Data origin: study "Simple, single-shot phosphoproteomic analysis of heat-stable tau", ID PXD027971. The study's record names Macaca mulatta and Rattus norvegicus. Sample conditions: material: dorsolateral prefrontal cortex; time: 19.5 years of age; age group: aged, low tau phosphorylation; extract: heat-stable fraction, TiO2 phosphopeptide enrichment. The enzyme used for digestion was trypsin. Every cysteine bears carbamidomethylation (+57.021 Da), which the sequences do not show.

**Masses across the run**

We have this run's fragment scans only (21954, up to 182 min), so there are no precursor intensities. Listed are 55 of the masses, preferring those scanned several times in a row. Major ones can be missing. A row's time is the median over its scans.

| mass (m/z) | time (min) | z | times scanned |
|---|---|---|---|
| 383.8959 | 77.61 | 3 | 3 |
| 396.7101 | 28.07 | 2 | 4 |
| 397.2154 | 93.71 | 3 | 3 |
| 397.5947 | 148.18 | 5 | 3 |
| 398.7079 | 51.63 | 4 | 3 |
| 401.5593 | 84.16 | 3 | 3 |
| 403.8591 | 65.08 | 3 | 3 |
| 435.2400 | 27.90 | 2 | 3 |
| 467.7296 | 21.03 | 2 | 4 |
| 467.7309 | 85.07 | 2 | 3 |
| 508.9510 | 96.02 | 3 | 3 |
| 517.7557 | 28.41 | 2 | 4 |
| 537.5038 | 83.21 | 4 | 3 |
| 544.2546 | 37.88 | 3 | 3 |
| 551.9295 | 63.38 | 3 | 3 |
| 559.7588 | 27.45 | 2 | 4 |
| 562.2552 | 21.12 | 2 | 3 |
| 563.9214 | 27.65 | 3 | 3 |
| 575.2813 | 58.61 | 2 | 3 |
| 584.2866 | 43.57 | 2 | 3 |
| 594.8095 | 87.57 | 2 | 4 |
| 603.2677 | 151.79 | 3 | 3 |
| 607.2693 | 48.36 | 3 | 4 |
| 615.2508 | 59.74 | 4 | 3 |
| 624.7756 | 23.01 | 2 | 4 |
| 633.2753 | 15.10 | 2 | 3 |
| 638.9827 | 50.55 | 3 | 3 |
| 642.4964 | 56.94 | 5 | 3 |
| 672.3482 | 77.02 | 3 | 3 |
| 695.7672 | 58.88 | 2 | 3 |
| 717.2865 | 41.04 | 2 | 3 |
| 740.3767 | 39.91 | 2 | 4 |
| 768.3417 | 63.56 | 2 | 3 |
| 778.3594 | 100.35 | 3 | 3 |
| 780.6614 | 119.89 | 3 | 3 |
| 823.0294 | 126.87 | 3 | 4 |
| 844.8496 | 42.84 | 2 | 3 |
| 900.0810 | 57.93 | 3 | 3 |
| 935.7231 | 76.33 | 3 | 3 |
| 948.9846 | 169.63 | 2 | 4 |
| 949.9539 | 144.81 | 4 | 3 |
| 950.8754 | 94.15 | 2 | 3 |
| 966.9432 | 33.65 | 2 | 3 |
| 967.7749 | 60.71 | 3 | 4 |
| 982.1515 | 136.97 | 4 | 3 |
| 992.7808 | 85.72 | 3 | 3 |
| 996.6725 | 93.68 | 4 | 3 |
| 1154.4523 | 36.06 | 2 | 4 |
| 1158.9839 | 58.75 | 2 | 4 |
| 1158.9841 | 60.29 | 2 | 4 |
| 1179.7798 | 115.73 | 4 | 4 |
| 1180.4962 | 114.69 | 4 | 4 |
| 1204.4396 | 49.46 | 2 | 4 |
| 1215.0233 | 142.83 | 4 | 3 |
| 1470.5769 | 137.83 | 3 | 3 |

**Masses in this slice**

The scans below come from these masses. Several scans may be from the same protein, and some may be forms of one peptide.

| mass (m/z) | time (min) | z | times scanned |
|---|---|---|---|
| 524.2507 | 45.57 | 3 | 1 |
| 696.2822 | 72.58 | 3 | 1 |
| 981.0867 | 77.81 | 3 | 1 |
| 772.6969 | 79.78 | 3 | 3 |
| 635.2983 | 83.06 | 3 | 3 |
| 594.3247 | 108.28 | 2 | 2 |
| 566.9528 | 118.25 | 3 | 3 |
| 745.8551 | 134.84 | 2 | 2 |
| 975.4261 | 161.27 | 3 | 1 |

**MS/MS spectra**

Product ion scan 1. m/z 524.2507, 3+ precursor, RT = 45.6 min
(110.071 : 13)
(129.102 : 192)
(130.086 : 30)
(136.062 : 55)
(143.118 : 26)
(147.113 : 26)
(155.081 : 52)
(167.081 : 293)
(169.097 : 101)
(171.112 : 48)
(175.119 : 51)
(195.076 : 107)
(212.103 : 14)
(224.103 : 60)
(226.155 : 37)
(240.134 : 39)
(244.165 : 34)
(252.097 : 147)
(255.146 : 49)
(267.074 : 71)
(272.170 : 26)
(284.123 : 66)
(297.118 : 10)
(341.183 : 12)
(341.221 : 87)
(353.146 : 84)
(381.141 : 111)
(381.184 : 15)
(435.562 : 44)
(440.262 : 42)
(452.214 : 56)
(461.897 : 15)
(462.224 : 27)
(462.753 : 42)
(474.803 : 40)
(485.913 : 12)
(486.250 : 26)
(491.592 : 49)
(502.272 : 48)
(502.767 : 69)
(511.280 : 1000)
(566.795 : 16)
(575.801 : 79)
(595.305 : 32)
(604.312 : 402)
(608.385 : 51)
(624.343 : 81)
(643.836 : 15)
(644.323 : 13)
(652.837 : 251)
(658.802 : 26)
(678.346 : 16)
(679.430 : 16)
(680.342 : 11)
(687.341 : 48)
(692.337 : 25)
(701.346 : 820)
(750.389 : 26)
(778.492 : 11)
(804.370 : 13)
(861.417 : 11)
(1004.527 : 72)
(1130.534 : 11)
Hits:
1. VS[Phospho]PGEPGSRPSPAPR - 99%
Source protein: FERM, ARHGEF and pleckstrin domain-containing protein 1 (FARP1, G7NJI7)
Assignments: 155.081 [internal-PG], 169.097 [b2-H3PO4], 175.119 [y1], 255.146 [y2-NH3], 267.074 [b2], 272.170 [y2], 284.123 [internal-PGE], 435.562 [y13³⁺], 440.262 [y4], 452.214 [b5-H3PO4], 462.753 [y9²⁺], 491.592 [precursor-H3PO4³⁺], 502.272 [y10-H2O²⁺], 502.767 [y10-NH3²⁺], 511.280 [y10²⁺], 566.795 [y11-H2O²⁺], 575.801 [y11²⁺], 595.305 [y12-H2O²⁺], 604.312 [y12²⁺], 624.343 [y6], 643.836 [y13-H2O²⁺], 644.323 [y13-NH3²⁺], 652.837 [y13²⁺], 1004.527 [y10-NH3]

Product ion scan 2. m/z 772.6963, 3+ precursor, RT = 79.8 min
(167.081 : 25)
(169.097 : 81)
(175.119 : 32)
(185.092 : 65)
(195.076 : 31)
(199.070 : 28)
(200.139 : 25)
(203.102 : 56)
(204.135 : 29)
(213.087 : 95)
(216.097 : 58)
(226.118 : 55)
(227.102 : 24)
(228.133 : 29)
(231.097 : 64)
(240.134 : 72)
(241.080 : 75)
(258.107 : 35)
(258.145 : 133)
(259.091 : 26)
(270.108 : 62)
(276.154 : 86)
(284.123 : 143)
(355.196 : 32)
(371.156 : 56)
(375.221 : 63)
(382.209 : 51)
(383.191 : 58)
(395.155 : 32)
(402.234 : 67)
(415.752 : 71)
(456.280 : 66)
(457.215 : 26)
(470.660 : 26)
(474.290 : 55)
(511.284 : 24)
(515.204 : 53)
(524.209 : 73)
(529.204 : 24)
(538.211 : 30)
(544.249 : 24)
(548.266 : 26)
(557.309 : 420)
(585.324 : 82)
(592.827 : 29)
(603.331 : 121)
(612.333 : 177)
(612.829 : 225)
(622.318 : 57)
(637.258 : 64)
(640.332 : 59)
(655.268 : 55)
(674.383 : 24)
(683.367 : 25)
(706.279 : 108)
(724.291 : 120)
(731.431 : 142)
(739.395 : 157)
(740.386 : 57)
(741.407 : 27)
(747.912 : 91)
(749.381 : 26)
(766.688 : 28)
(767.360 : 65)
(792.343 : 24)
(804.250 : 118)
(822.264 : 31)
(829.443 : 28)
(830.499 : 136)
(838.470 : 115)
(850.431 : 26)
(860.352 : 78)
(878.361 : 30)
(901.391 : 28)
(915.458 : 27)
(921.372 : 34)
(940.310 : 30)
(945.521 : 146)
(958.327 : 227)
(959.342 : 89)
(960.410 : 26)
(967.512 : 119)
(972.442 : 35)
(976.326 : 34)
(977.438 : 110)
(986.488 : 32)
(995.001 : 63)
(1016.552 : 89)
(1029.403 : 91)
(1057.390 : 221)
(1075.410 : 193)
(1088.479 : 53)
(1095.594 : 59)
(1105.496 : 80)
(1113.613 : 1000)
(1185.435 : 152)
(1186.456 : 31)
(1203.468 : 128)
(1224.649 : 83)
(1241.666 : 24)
Hits:
1. ETGTEHS[Phospho]PGVQPADVKEVVEK - 95%
Source protein: Mth938 domain-containing protein (EGK_06711, A0A8J8YAY0)
Assignments: 169.097 [internal-PA], 200.139 [internal-VQ-CO], 203.102 [a2], 213.087 [b2-H2O], 226.118 [internal-QP], 228.133 [internal-VQ], 231.097 [b2], 258.145 [y2-H2O], 270.108 [b3-H2O], 276.154 [y2], 284.123 [internal-PAD], 371.156 [b4-H2O], 375.221 [y3], 382.209 [internal-PGVQ], 383.191 [internal-PADV], 415.752 [y7²⁺], 456.280 [y4-H2O], 474.290 [y4], 511.284 [internal-PADVK], 529.204 [b10-H2O²⁺], 538.211 [b10²⁺], 557.309 [y10²⁺], 585.324 [y5-H2O], 603.331 [y5], 612.333 [y11-H2O²⁺], 612.829 [y11-NH3²⁺], 637.258 [b6-H2O], 640.332 [internal-PADVKE], 655.268 [b6], 724.291 [b7-H3PO4], 731.431 [y6], 739.395 [y14-NH3²⁺], 747.912 [y14²⁺], 766.688 [precursor-H2O³⁺], 804.250 [b7-H2O], 822.264 [b7], 830.499 [y7], 878.361 [b9-H3PO4], 915.458 [y17-H3PO4²⁺], 945.521 [y8], 958.327 [b9-H2O], 976.326 [b9], 977.438 [b10-H3PO4], 1016.552 [y9], 1057.390 [b10-H2O], 1075.410 [b10], 1095.594 [y10-H2O], 1105.496 [b11-H3PO4], 1113.613 [y10], 1185.435 [b11-H2O], 1186.456 [b11-NH3], 1203.468 [b11], 1224.649 [y11-NH3], 1241.666 [y11]

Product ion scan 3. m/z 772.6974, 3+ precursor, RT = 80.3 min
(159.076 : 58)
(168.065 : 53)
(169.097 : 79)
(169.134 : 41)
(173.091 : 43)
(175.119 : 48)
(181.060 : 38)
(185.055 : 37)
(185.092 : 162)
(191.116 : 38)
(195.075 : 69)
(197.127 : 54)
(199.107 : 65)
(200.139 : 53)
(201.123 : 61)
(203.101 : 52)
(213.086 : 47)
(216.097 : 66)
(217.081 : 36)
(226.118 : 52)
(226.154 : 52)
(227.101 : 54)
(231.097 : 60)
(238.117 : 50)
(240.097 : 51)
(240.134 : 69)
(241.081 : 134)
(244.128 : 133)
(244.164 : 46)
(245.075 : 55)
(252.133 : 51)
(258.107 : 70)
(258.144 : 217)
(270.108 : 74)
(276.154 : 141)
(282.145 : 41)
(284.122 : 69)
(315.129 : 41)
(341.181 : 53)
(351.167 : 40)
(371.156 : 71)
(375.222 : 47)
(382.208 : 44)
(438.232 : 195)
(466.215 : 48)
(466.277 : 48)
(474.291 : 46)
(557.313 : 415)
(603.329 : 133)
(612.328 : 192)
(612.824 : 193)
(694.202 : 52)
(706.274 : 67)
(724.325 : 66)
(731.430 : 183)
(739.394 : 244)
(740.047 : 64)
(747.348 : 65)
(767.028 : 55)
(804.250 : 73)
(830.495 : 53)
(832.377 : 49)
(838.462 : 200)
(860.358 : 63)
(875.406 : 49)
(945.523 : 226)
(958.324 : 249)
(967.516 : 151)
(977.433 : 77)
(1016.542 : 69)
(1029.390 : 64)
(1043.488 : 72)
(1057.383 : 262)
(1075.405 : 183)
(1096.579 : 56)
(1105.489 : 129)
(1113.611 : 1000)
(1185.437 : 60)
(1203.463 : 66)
The same precursor as scan 2. The peaks in common include scan 2's y3, y4, y5, y6, y7, y8, y10 and y10²⁺.
Hits:
1. ETGTEHS[Phospho]PGVQPADVKEVVEK - 85%
2. ETGT[Phospho]EHSPGVQPADVKEVVEK - 10%
The peaks do not settle the modification site.
Source protein: Mth938 domain-containing protein (EGK_06711, A0A8J8YAY0)
Assignments under the best match: 159.076 [internal-TG], 169.097 [internal-PA], 203.101 [a2], 213.086 [b2-H2O], 226.118 [internal-QP], 231.097 [b2], 258.144 [y2-H2O], 270.108 [b3-H2O], 276.154 [y2], 284.122 [internal-PAD], 371.156 [b4-H2O], 375.222 [y3], 382.208 [internal-PGVQ], 474.291 [y4], 557.313 [y10²⁺], 603.329 [y5], 612.328 [y11-H2O²⁺], 612.824 [y11-NH3²⁺], 731.430 [y6], 739.394 [y14-NH3²⁺], 804.250 [b7-H2O], 830.495 [y7], 945.523 [y8], 958.324 [b9-H2O], 977.433 [b10-H3PO4], 1043.488 [y19²⁺], 1075.405 [b10], 1096.579 [y10-NH3], 1105.489 [b11-H3PO4], 1113.611 [y10], 1203.463 [b11]

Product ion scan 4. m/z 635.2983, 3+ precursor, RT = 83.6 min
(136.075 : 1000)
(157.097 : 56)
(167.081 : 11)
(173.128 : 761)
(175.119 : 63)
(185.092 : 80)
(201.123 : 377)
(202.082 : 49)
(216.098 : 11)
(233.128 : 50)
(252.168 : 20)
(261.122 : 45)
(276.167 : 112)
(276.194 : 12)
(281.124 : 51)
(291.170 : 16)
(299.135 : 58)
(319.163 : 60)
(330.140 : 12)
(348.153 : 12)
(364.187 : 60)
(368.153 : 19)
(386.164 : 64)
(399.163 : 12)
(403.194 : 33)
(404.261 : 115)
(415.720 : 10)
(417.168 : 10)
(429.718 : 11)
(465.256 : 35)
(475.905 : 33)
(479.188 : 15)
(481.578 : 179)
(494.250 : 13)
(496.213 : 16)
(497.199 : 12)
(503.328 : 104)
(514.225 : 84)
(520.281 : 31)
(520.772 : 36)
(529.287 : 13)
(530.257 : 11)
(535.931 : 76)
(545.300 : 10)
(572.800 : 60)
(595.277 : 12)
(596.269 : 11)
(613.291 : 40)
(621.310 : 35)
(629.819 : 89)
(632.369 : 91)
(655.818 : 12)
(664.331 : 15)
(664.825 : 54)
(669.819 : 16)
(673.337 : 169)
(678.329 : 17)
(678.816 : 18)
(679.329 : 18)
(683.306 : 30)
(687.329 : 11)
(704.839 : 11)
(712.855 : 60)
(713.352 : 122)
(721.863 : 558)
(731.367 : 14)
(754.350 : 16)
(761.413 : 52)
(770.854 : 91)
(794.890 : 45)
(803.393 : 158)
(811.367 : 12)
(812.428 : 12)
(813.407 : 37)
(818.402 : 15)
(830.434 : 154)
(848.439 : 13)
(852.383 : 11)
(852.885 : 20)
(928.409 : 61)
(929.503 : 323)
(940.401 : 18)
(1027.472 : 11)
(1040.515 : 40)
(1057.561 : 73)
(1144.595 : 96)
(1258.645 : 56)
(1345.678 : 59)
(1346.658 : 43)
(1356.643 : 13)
Hits:
1. GPQNPS[Phospho]VSGAPGPTPHPAR - 90%
Source protein: Fibroblast growth factor receptor substrate 3 (Frs3, Q52RG8, Rattus norvegicus)
Assignments: 175.119 [y1], 465.256 [y9²⁺], 520.281 [y11-H2O²⁺], 520.772 [y11-NH3²⁺], 529.287 [y11²⁺], 572.800 [y12²⁺], 754.350 [y15²⁺], 811.367 [y16²⁺], 929.503 [y9], 1040.515 [y11-NH3], 1057.561 [y11], 1144.595 [y12]

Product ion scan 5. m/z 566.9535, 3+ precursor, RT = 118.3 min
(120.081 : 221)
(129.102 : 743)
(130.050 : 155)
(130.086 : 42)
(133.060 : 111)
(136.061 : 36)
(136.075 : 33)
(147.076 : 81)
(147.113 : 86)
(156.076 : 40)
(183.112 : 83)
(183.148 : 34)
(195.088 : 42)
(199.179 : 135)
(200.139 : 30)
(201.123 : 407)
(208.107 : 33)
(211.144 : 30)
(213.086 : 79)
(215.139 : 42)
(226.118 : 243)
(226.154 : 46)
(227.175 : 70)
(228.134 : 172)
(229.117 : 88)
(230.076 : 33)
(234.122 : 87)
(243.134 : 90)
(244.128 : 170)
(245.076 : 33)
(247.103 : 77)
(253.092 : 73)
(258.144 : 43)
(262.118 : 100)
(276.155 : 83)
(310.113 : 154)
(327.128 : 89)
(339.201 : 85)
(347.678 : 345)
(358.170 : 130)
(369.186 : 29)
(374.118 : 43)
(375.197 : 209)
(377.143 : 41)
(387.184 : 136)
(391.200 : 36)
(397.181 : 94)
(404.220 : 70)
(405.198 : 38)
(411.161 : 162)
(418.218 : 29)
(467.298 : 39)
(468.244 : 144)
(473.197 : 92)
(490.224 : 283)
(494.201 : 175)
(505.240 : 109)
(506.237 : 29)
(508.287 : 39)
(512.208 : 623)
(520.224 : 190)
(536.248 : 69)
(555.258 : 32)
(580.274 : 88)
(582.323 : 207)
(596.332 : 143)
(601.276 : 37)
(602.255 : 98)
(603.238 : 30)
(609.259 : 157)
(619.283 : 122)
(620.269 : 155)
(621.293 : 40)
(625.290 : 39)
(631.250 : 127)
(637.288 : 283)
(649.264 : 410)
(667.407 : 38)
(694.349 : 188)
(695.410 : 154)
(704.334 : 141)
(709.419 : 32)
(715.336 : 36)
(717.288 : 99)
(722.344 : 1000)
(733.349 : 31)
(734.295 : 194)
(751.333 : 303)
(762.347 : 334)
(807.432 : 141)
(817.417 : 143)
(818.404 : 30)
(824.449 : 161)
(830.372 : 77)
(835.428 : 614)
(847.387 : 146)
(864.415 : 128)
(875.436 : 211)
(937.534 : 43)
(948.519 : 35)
Hits:
1. TTGHDPIILNFDKNN - 99%
Source protein: PrdX deacylase domain-containing protein 1 (LOC718926, F6QKH0)
Assignments: 120.081 [immonium F], 133.060 [y1], 230.076 [y2-NH3], 247.103 [y2], 310.113 [internal-GHD], 358.170 [y3-NH3], 369.186 [a4], 375.197 [y3], 377.143 [internal-NFD], 397.181 [b4], 411.161 [internal-TGHD], 418.218 [b8²⁺], 473.197 [y4-NH3], 490.224 [y4], 494.201 [b5-H2O], 505.240 [internal-NFDK], 512.208 [b5], 609.259 [b6], 619.283 [y5-H2O], 620.269 [y5-NH3], 637.288 [y5], 694.349 [a7], 704.334 [b7-H2O], 722.344 [b7], 751.333 [y6], 807.432 [a8], 817.417 [b8-H2O], 835.428 [b8], 847.387 [y7-NH3], 864.415 [y7], 948.519 [b9]

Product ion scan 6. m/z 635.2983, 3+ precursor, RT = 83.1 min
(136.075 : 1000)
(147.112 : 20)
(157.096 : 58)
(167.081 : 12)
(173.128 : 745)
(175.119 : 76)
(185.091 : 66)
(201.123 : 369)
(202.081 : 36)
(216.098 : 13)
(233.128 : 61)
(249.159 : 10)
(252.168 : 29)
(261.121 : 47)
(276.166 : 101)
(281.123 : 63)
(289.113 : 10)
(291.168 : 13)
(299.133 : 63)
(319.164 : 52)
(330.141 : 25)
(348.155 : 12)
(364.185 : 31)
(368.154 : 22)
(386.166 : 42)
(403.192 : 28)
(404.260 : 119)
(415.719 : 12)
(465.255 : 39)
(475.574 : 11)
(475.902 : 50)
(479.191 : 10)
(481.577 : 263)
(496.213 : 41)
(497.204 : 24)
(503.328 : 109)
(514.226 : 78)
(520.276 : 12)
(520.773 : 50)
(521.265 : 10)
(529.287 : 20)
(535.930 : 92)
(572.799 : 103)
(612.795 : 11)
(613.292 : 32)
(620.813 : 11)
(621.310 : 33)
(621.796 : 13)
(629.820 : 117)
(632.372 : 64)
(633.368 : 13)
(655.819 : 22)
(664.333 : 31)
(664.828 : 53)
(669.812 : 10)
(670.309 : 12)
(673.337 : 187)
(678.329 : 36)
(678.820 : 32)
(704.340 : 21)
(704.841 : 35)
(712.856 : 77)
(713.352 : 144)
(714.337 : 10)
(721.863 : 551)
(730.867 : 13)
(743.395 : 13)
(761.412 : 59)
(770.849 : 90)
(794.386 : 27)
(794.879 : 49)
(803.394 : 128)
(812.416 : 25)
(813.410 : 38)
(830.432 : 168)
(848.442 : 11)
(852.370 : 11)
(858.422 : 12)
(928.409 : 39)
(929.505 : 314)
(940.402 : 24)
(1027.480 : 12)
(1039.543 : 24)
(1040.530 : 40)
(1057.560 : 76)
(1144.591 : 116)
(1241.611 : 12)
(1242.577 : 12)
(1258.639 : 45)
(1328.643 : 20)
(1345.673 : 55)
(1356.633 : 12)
Same precursor as scan 4. Shared peaks include scan 4's y1, y9, y9²⁺, y11, y11²⁺, y12 and y12²⁺.
Hits:
1. GPQNPS[Phospho]VSGAPGPTPHPAR - 60%
Source protein: Fibroblast growth factor receptor substrate 3 (Frs3, Q52RG8, Rattus norvegicus), if the peptide is right
Assignments: 175.119 [y1], 465.255 [y9²⁺], 520.276 [y11-H2O²⁺], 520.773 [y11-NH3²⁺], 529.287 [y11²⁺], 572.799 [y12²⁺], 929.505 [y9], 1039.543 [y11-H2O], 1040.530 [y11-NH3], 1057.560 [y11], 1144.591 [y12]

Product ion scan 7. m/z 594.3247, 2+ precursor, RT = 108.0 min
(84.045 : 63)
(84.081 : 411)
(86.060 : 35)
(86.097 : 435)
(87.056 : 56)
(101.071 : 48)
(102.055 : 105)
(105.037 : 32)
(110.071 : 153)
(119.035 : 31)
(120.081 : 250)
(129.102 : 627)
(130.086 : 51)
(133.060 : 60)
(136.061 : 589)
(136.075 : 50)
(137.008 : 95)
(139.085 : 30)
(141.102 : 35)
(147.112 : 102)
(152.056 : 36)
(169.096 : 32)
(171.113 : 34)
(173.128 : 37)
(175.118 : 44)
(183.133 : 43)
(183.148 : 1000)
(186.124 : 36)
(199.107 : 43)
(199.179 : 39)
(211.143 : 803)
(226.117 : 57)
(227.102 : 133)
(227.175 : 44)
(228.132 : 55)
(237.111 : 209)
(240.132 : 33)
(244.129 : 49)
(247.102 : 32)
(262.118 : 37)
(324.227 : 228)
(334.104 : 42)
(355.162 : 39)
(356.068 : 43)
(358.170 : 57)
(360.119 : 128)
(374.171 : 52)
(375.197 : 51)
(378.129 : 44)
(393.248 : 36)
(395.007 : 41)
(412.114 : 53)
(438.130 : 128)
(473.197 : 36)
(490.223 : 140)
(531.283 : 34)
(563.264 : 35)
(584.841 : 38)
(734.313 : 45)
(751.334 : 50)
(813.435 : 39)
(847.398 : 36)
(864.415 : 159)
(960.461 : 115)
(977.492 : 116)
Compared with scan 5, the neutral mass is about 511.20 Da lighter. Shared peaks include that scan's y1, y2, y3, y4, y6 and y7. Shifted by that mass: scan 5's b7 to 211.143 (b2 here), b8 to 324.227 (b3 here).
Hits:
1. PIILNFDKNN - 99%
Source protein: PrdX deacylase domain-containing protein 1 (LOC718926, F6QKH0)
Assignments: 84.081 [immonium K-NH3], 86.097 [immonium L/I], 87.056 [immonium N], 120.081 [immonium F], 133.060 [y1], 183.148 [a2], 199.179 [internal-II-CO], 211.143 [b2], 227.175 [internal-II], 228.132 [internal-LN], 244.129 [internal-DK], 247.102 [y2], 262.118 [internal-NF], 324.227 [b3], 358.170 [y3-NH3], 375.197 [y3], 473.197 [y4-NH3], 490.223 [y4], 734.313 [y6-NH3], 751.334 [y6], 847.398 [y7-NH3], 864.415 [y7], 977.492 [y8]

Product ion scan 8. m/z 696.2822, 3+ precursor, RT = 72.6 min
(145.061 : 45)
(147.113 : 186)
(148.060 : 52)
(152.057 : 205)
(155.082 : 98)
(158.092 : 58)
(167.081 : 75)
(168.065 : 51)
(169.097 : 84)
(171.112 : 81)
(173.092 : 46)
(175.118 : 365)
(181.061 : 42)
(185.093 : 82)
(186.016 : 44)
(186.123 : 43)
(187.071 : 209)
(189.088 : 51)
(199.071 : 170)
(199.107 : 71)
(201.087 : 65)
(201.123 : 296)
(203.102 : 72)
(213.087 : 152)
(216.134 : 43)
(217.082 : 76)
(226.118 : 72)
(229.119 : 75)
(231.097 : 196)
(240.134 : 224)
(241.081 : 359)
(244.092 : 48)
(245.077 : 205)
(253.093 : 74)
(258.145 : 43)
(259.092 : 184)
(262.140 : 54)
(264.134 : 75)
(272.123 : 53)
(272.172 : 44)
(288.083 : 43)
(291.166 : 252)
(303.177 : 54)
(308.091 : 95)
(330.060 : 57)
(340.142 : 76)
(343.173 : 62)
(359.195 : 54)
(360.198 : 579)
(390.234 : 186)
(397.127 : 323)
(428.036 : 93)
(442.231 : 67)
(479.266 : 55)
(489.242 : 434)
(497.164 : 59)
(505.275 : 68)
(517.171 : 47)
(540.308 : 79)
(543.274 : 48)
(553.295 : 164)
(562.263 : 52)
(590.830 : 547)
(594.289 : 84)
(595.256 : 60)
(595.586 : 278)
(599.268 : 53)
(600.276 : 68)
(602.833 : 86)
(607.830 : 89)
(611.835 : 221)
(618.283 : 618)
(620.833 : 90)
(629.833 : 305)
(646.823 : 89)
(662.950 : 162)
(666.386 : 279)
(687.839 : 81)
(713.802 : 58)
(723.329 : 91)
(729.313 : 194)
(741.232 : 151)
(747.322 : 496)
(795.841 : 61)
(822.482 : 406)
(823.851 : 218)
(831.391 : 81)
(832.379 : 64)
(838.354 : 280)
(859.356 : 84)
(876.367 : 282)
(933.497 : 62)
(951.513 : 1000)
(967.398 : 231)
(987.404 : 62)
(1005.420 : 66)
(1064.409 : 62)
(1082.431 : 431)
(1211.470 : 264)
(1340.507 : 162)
Hits:
1. DLIHDQ[Deamidated]DEDEEEEEGQR - 99%
Source protein: NSFL1 cofactor p47 (NSFL1C, F6XMH7)
Assignments: 158.092 [y1-NH3], 175.118 [y1], 201.123 [a2], 229.119 [b2], 240.134 [b4²⁺], 303.177 [y2], 343.173 [y3-NH3], 360.198 [y3], 479.266 [b4], 489.242 [y4], 497.164 [internal-HDQ[Deamidated]D], 594.289 [b5], 600.276 [y5-H2O], 618.283 [y5], 723.329 [b6], 729.313 [y6-H2O], 747.322 [y6], 838.354 [b7], 859.356 [y7-NH3], 876.367 [y7], 967.398 [b8], 987.404 [y8-H2O], 1005.420 [y8], 1064.409 [b9-H2O], 1082.431 [b9], 1211.470 [b10], 1340.507 [b11]

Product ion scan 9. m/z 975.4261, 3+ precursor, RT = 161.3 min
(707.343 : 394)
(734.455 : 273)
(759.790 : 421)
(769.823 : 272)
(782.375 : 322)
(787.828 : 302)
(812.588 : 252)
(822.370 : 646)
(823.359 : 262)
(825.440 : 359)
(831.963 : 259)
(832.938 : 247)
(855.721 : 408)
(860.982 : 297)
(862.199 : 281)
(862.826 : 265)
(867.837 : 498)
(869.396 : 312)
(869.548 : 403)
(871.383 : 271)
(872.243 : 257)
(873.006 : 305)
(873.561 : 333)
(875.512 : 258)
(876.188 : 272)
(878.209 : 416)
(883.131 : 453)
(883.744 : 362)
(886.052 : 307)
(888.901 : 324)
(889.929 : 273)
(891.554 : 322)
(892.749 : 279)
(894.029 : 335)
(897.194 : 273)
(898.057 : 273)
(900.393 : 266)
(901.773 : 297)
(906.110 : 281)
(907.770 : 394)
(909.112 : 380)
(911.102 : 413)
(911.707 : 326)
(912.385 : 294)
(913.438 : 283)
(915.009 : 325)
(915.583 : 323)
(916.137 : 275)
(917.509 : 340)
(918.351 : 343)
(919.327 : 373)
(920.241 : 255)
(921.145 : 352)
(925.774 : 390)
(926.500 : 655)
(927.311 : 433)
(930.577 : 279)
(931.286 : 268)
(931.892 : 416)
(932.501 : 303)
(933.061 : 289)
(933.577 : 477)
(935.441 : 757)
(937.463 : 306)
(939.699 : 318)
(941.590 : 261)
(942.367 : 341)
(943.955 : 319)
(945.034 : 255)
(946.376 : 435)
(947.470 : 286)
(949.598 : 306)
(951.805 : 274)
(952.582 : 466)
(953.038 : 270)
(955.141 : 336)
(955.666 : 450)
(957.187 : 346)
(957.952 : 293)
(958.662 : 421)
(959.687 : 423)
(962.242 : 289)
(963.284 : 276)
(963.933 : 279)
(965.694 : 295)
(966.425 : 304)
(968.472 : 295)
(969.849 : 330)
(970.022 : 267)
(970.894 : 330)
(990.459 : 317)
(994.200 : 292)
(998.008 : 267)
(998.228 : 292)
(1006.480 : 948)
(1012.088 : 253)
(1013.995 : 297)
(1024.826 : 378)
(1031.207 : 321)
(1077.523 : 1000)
Hits:
1. SEPSS[Phospho]PDHGSSTIEQDLAALDAEMTQK - 25%
2. S[Phospho]EPSSPDHGSSTIEQDLAALDAEMTQK - 10%
3. SEPS[Phospho]SPDHGSSTIEQDLAALDAEMTQK - 10%
4. SEPSSPDHGS[Phospho]STIEQDLAALDAEMTQK - 5%
The peaks do not settle the modification site.
Source protein: 1-phosphatidylinositol 4,5-bisphosphate phosphodiesterase (PLCB1, F6ZKL2), if the peptide is right
Assignments under the best match: 707.343 [y6], 822.370 [y7], 867.837 [b16²⁺], 935.441 [y8], 1006.480 [y9], 1077.523 [y10]

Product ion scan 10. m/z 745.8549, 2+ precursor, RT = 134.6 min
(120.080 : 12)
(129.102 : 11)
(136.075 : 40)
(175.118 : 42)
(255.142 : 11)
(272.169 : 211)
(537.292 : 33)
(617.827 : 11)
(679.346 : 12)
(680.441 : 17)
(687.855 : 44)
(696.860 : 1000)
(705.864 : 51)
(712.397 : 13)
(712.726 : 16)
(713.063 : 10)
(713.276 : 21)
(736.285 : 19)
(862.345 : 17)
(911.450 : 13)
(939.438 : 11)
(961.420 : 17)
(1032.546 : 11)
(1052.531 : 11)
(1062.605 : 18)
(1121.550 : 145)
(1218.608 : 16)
Hits:
1. YDYSSLQPQHPR - 50%
Source protein: Uncharacterized protein (A0A5F7ZJG3), if the peptide is right
Assignments: 136.075 [immonium Y], 175.118 [y1], 255.142 [y2-NH3], 272.169 [y2], 537.292 [y4]

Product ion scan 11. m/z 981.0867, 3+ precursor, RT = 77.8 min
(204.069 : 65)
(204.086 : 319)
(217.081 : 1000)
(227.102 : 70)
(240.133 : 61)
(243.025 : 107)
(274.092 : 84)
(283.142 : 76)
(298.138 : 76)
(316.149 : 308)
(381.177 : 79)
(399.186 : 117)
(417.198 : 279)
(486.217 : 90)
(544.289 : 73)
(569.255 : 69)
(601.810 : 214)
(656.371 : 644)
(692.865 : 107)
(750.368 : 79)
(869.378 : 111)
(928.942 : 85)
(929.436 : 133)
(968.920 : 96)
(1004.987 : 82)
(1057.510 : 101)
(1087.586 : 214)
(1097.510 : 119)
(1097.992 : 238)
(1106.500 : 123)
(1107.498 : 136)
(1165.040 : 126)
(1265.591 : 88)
Hits:
1. SEVTSQSGLSNSS[Phospho]DS[Phospho]LDSSTRPPSVTR - 25%
2. SEVTSQSGLS[Phospho]NSSDS[Phospho]LDSSTRPPSVTR - 20%
3. SEVTSQS[Phospho]GLSNSSDS[Phospho]LDSSTRPPSVTR - 20%
4. SEVTSQSGLSNS[Phospho]SDS[Phospho]LDSSTRPPSVTR - 15%
The peaks do not settle the modification site.
Source protein: Disks large-associated protein 4 (Dlgap4, P97839, Rattus norvegicus), if the peptide is right
Assignments under the best match: 217.081 [b2], 298.138 [b3-H2O], 316.149 [b3], 399.186 [b4-H2O], 417.198 [b4], 486.217 [b5-H2O], 544.289 [y10²⁺], 601.810 [y11²⁺], 656.371 [y6], 692.865 [y13-H3PO4²⁺], 750.368 [y14-H3PO4²⁺], 1087.586 [y10], 1106.500 [y21-H3PO4²⁺]

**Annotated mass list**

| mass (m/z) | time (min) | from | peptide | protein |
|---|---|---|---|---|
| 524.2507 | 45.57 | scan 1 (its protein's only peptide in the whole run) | VS[Phospho]PGEPGSRPSPAPR | FARP1 (rests on one peptide) |
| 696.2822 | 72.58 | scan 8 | DLIHDQ[Deamidated]DEDEEEEEGQR | NSFL1C |
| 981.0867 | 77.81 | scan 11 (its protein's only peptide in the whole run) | SEVTSQSGLSNSS[Phospho]DS[Phospho]LDSSTRPPSVTR (only a guess) | Dlgap4, if the peptide is right (rests on one peptide) |
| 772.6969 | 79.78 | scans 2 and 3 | ETGTEHS[Phospho]PGVQPADVKEVVEK | Mth938 domain-containing protein (A0A8J8YAY0) |
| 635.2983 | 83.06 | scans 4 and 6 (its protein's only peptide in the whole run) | GPQNPS[Phospho]VSGAPGPTPHPAR | Frs3 (rests on one peptide) |
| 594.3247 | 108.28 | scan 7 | PIILNFDKNN | PrdX deacylase domain-containing protein 1 (F6QKH0) |
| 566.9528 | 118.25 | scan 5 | TTGHDPIILNFDKNN | PrdX deacylase domain-containing protein 1 (F6QKH0) |
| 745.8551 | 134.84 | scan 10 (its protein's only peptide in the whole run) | YDYSSLQPQHPR (uncertain) | Uncharacterized protein (A0A5F7ZJG3), if the peptide is right (rests on one peptide) |
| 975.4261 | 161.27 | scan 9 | SEPSS[Phospho]PDHGSSTIEQDLAALDAEMTQK (only a guess) | PLCB1, if the peptide is right |

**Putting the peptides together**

- Scans 5 and 7: 2 peptides of PrdX deacylase domain-containing protein 1 (LOC718926, F6QKH0). These scans cover residues 233-247 of its 247 residues.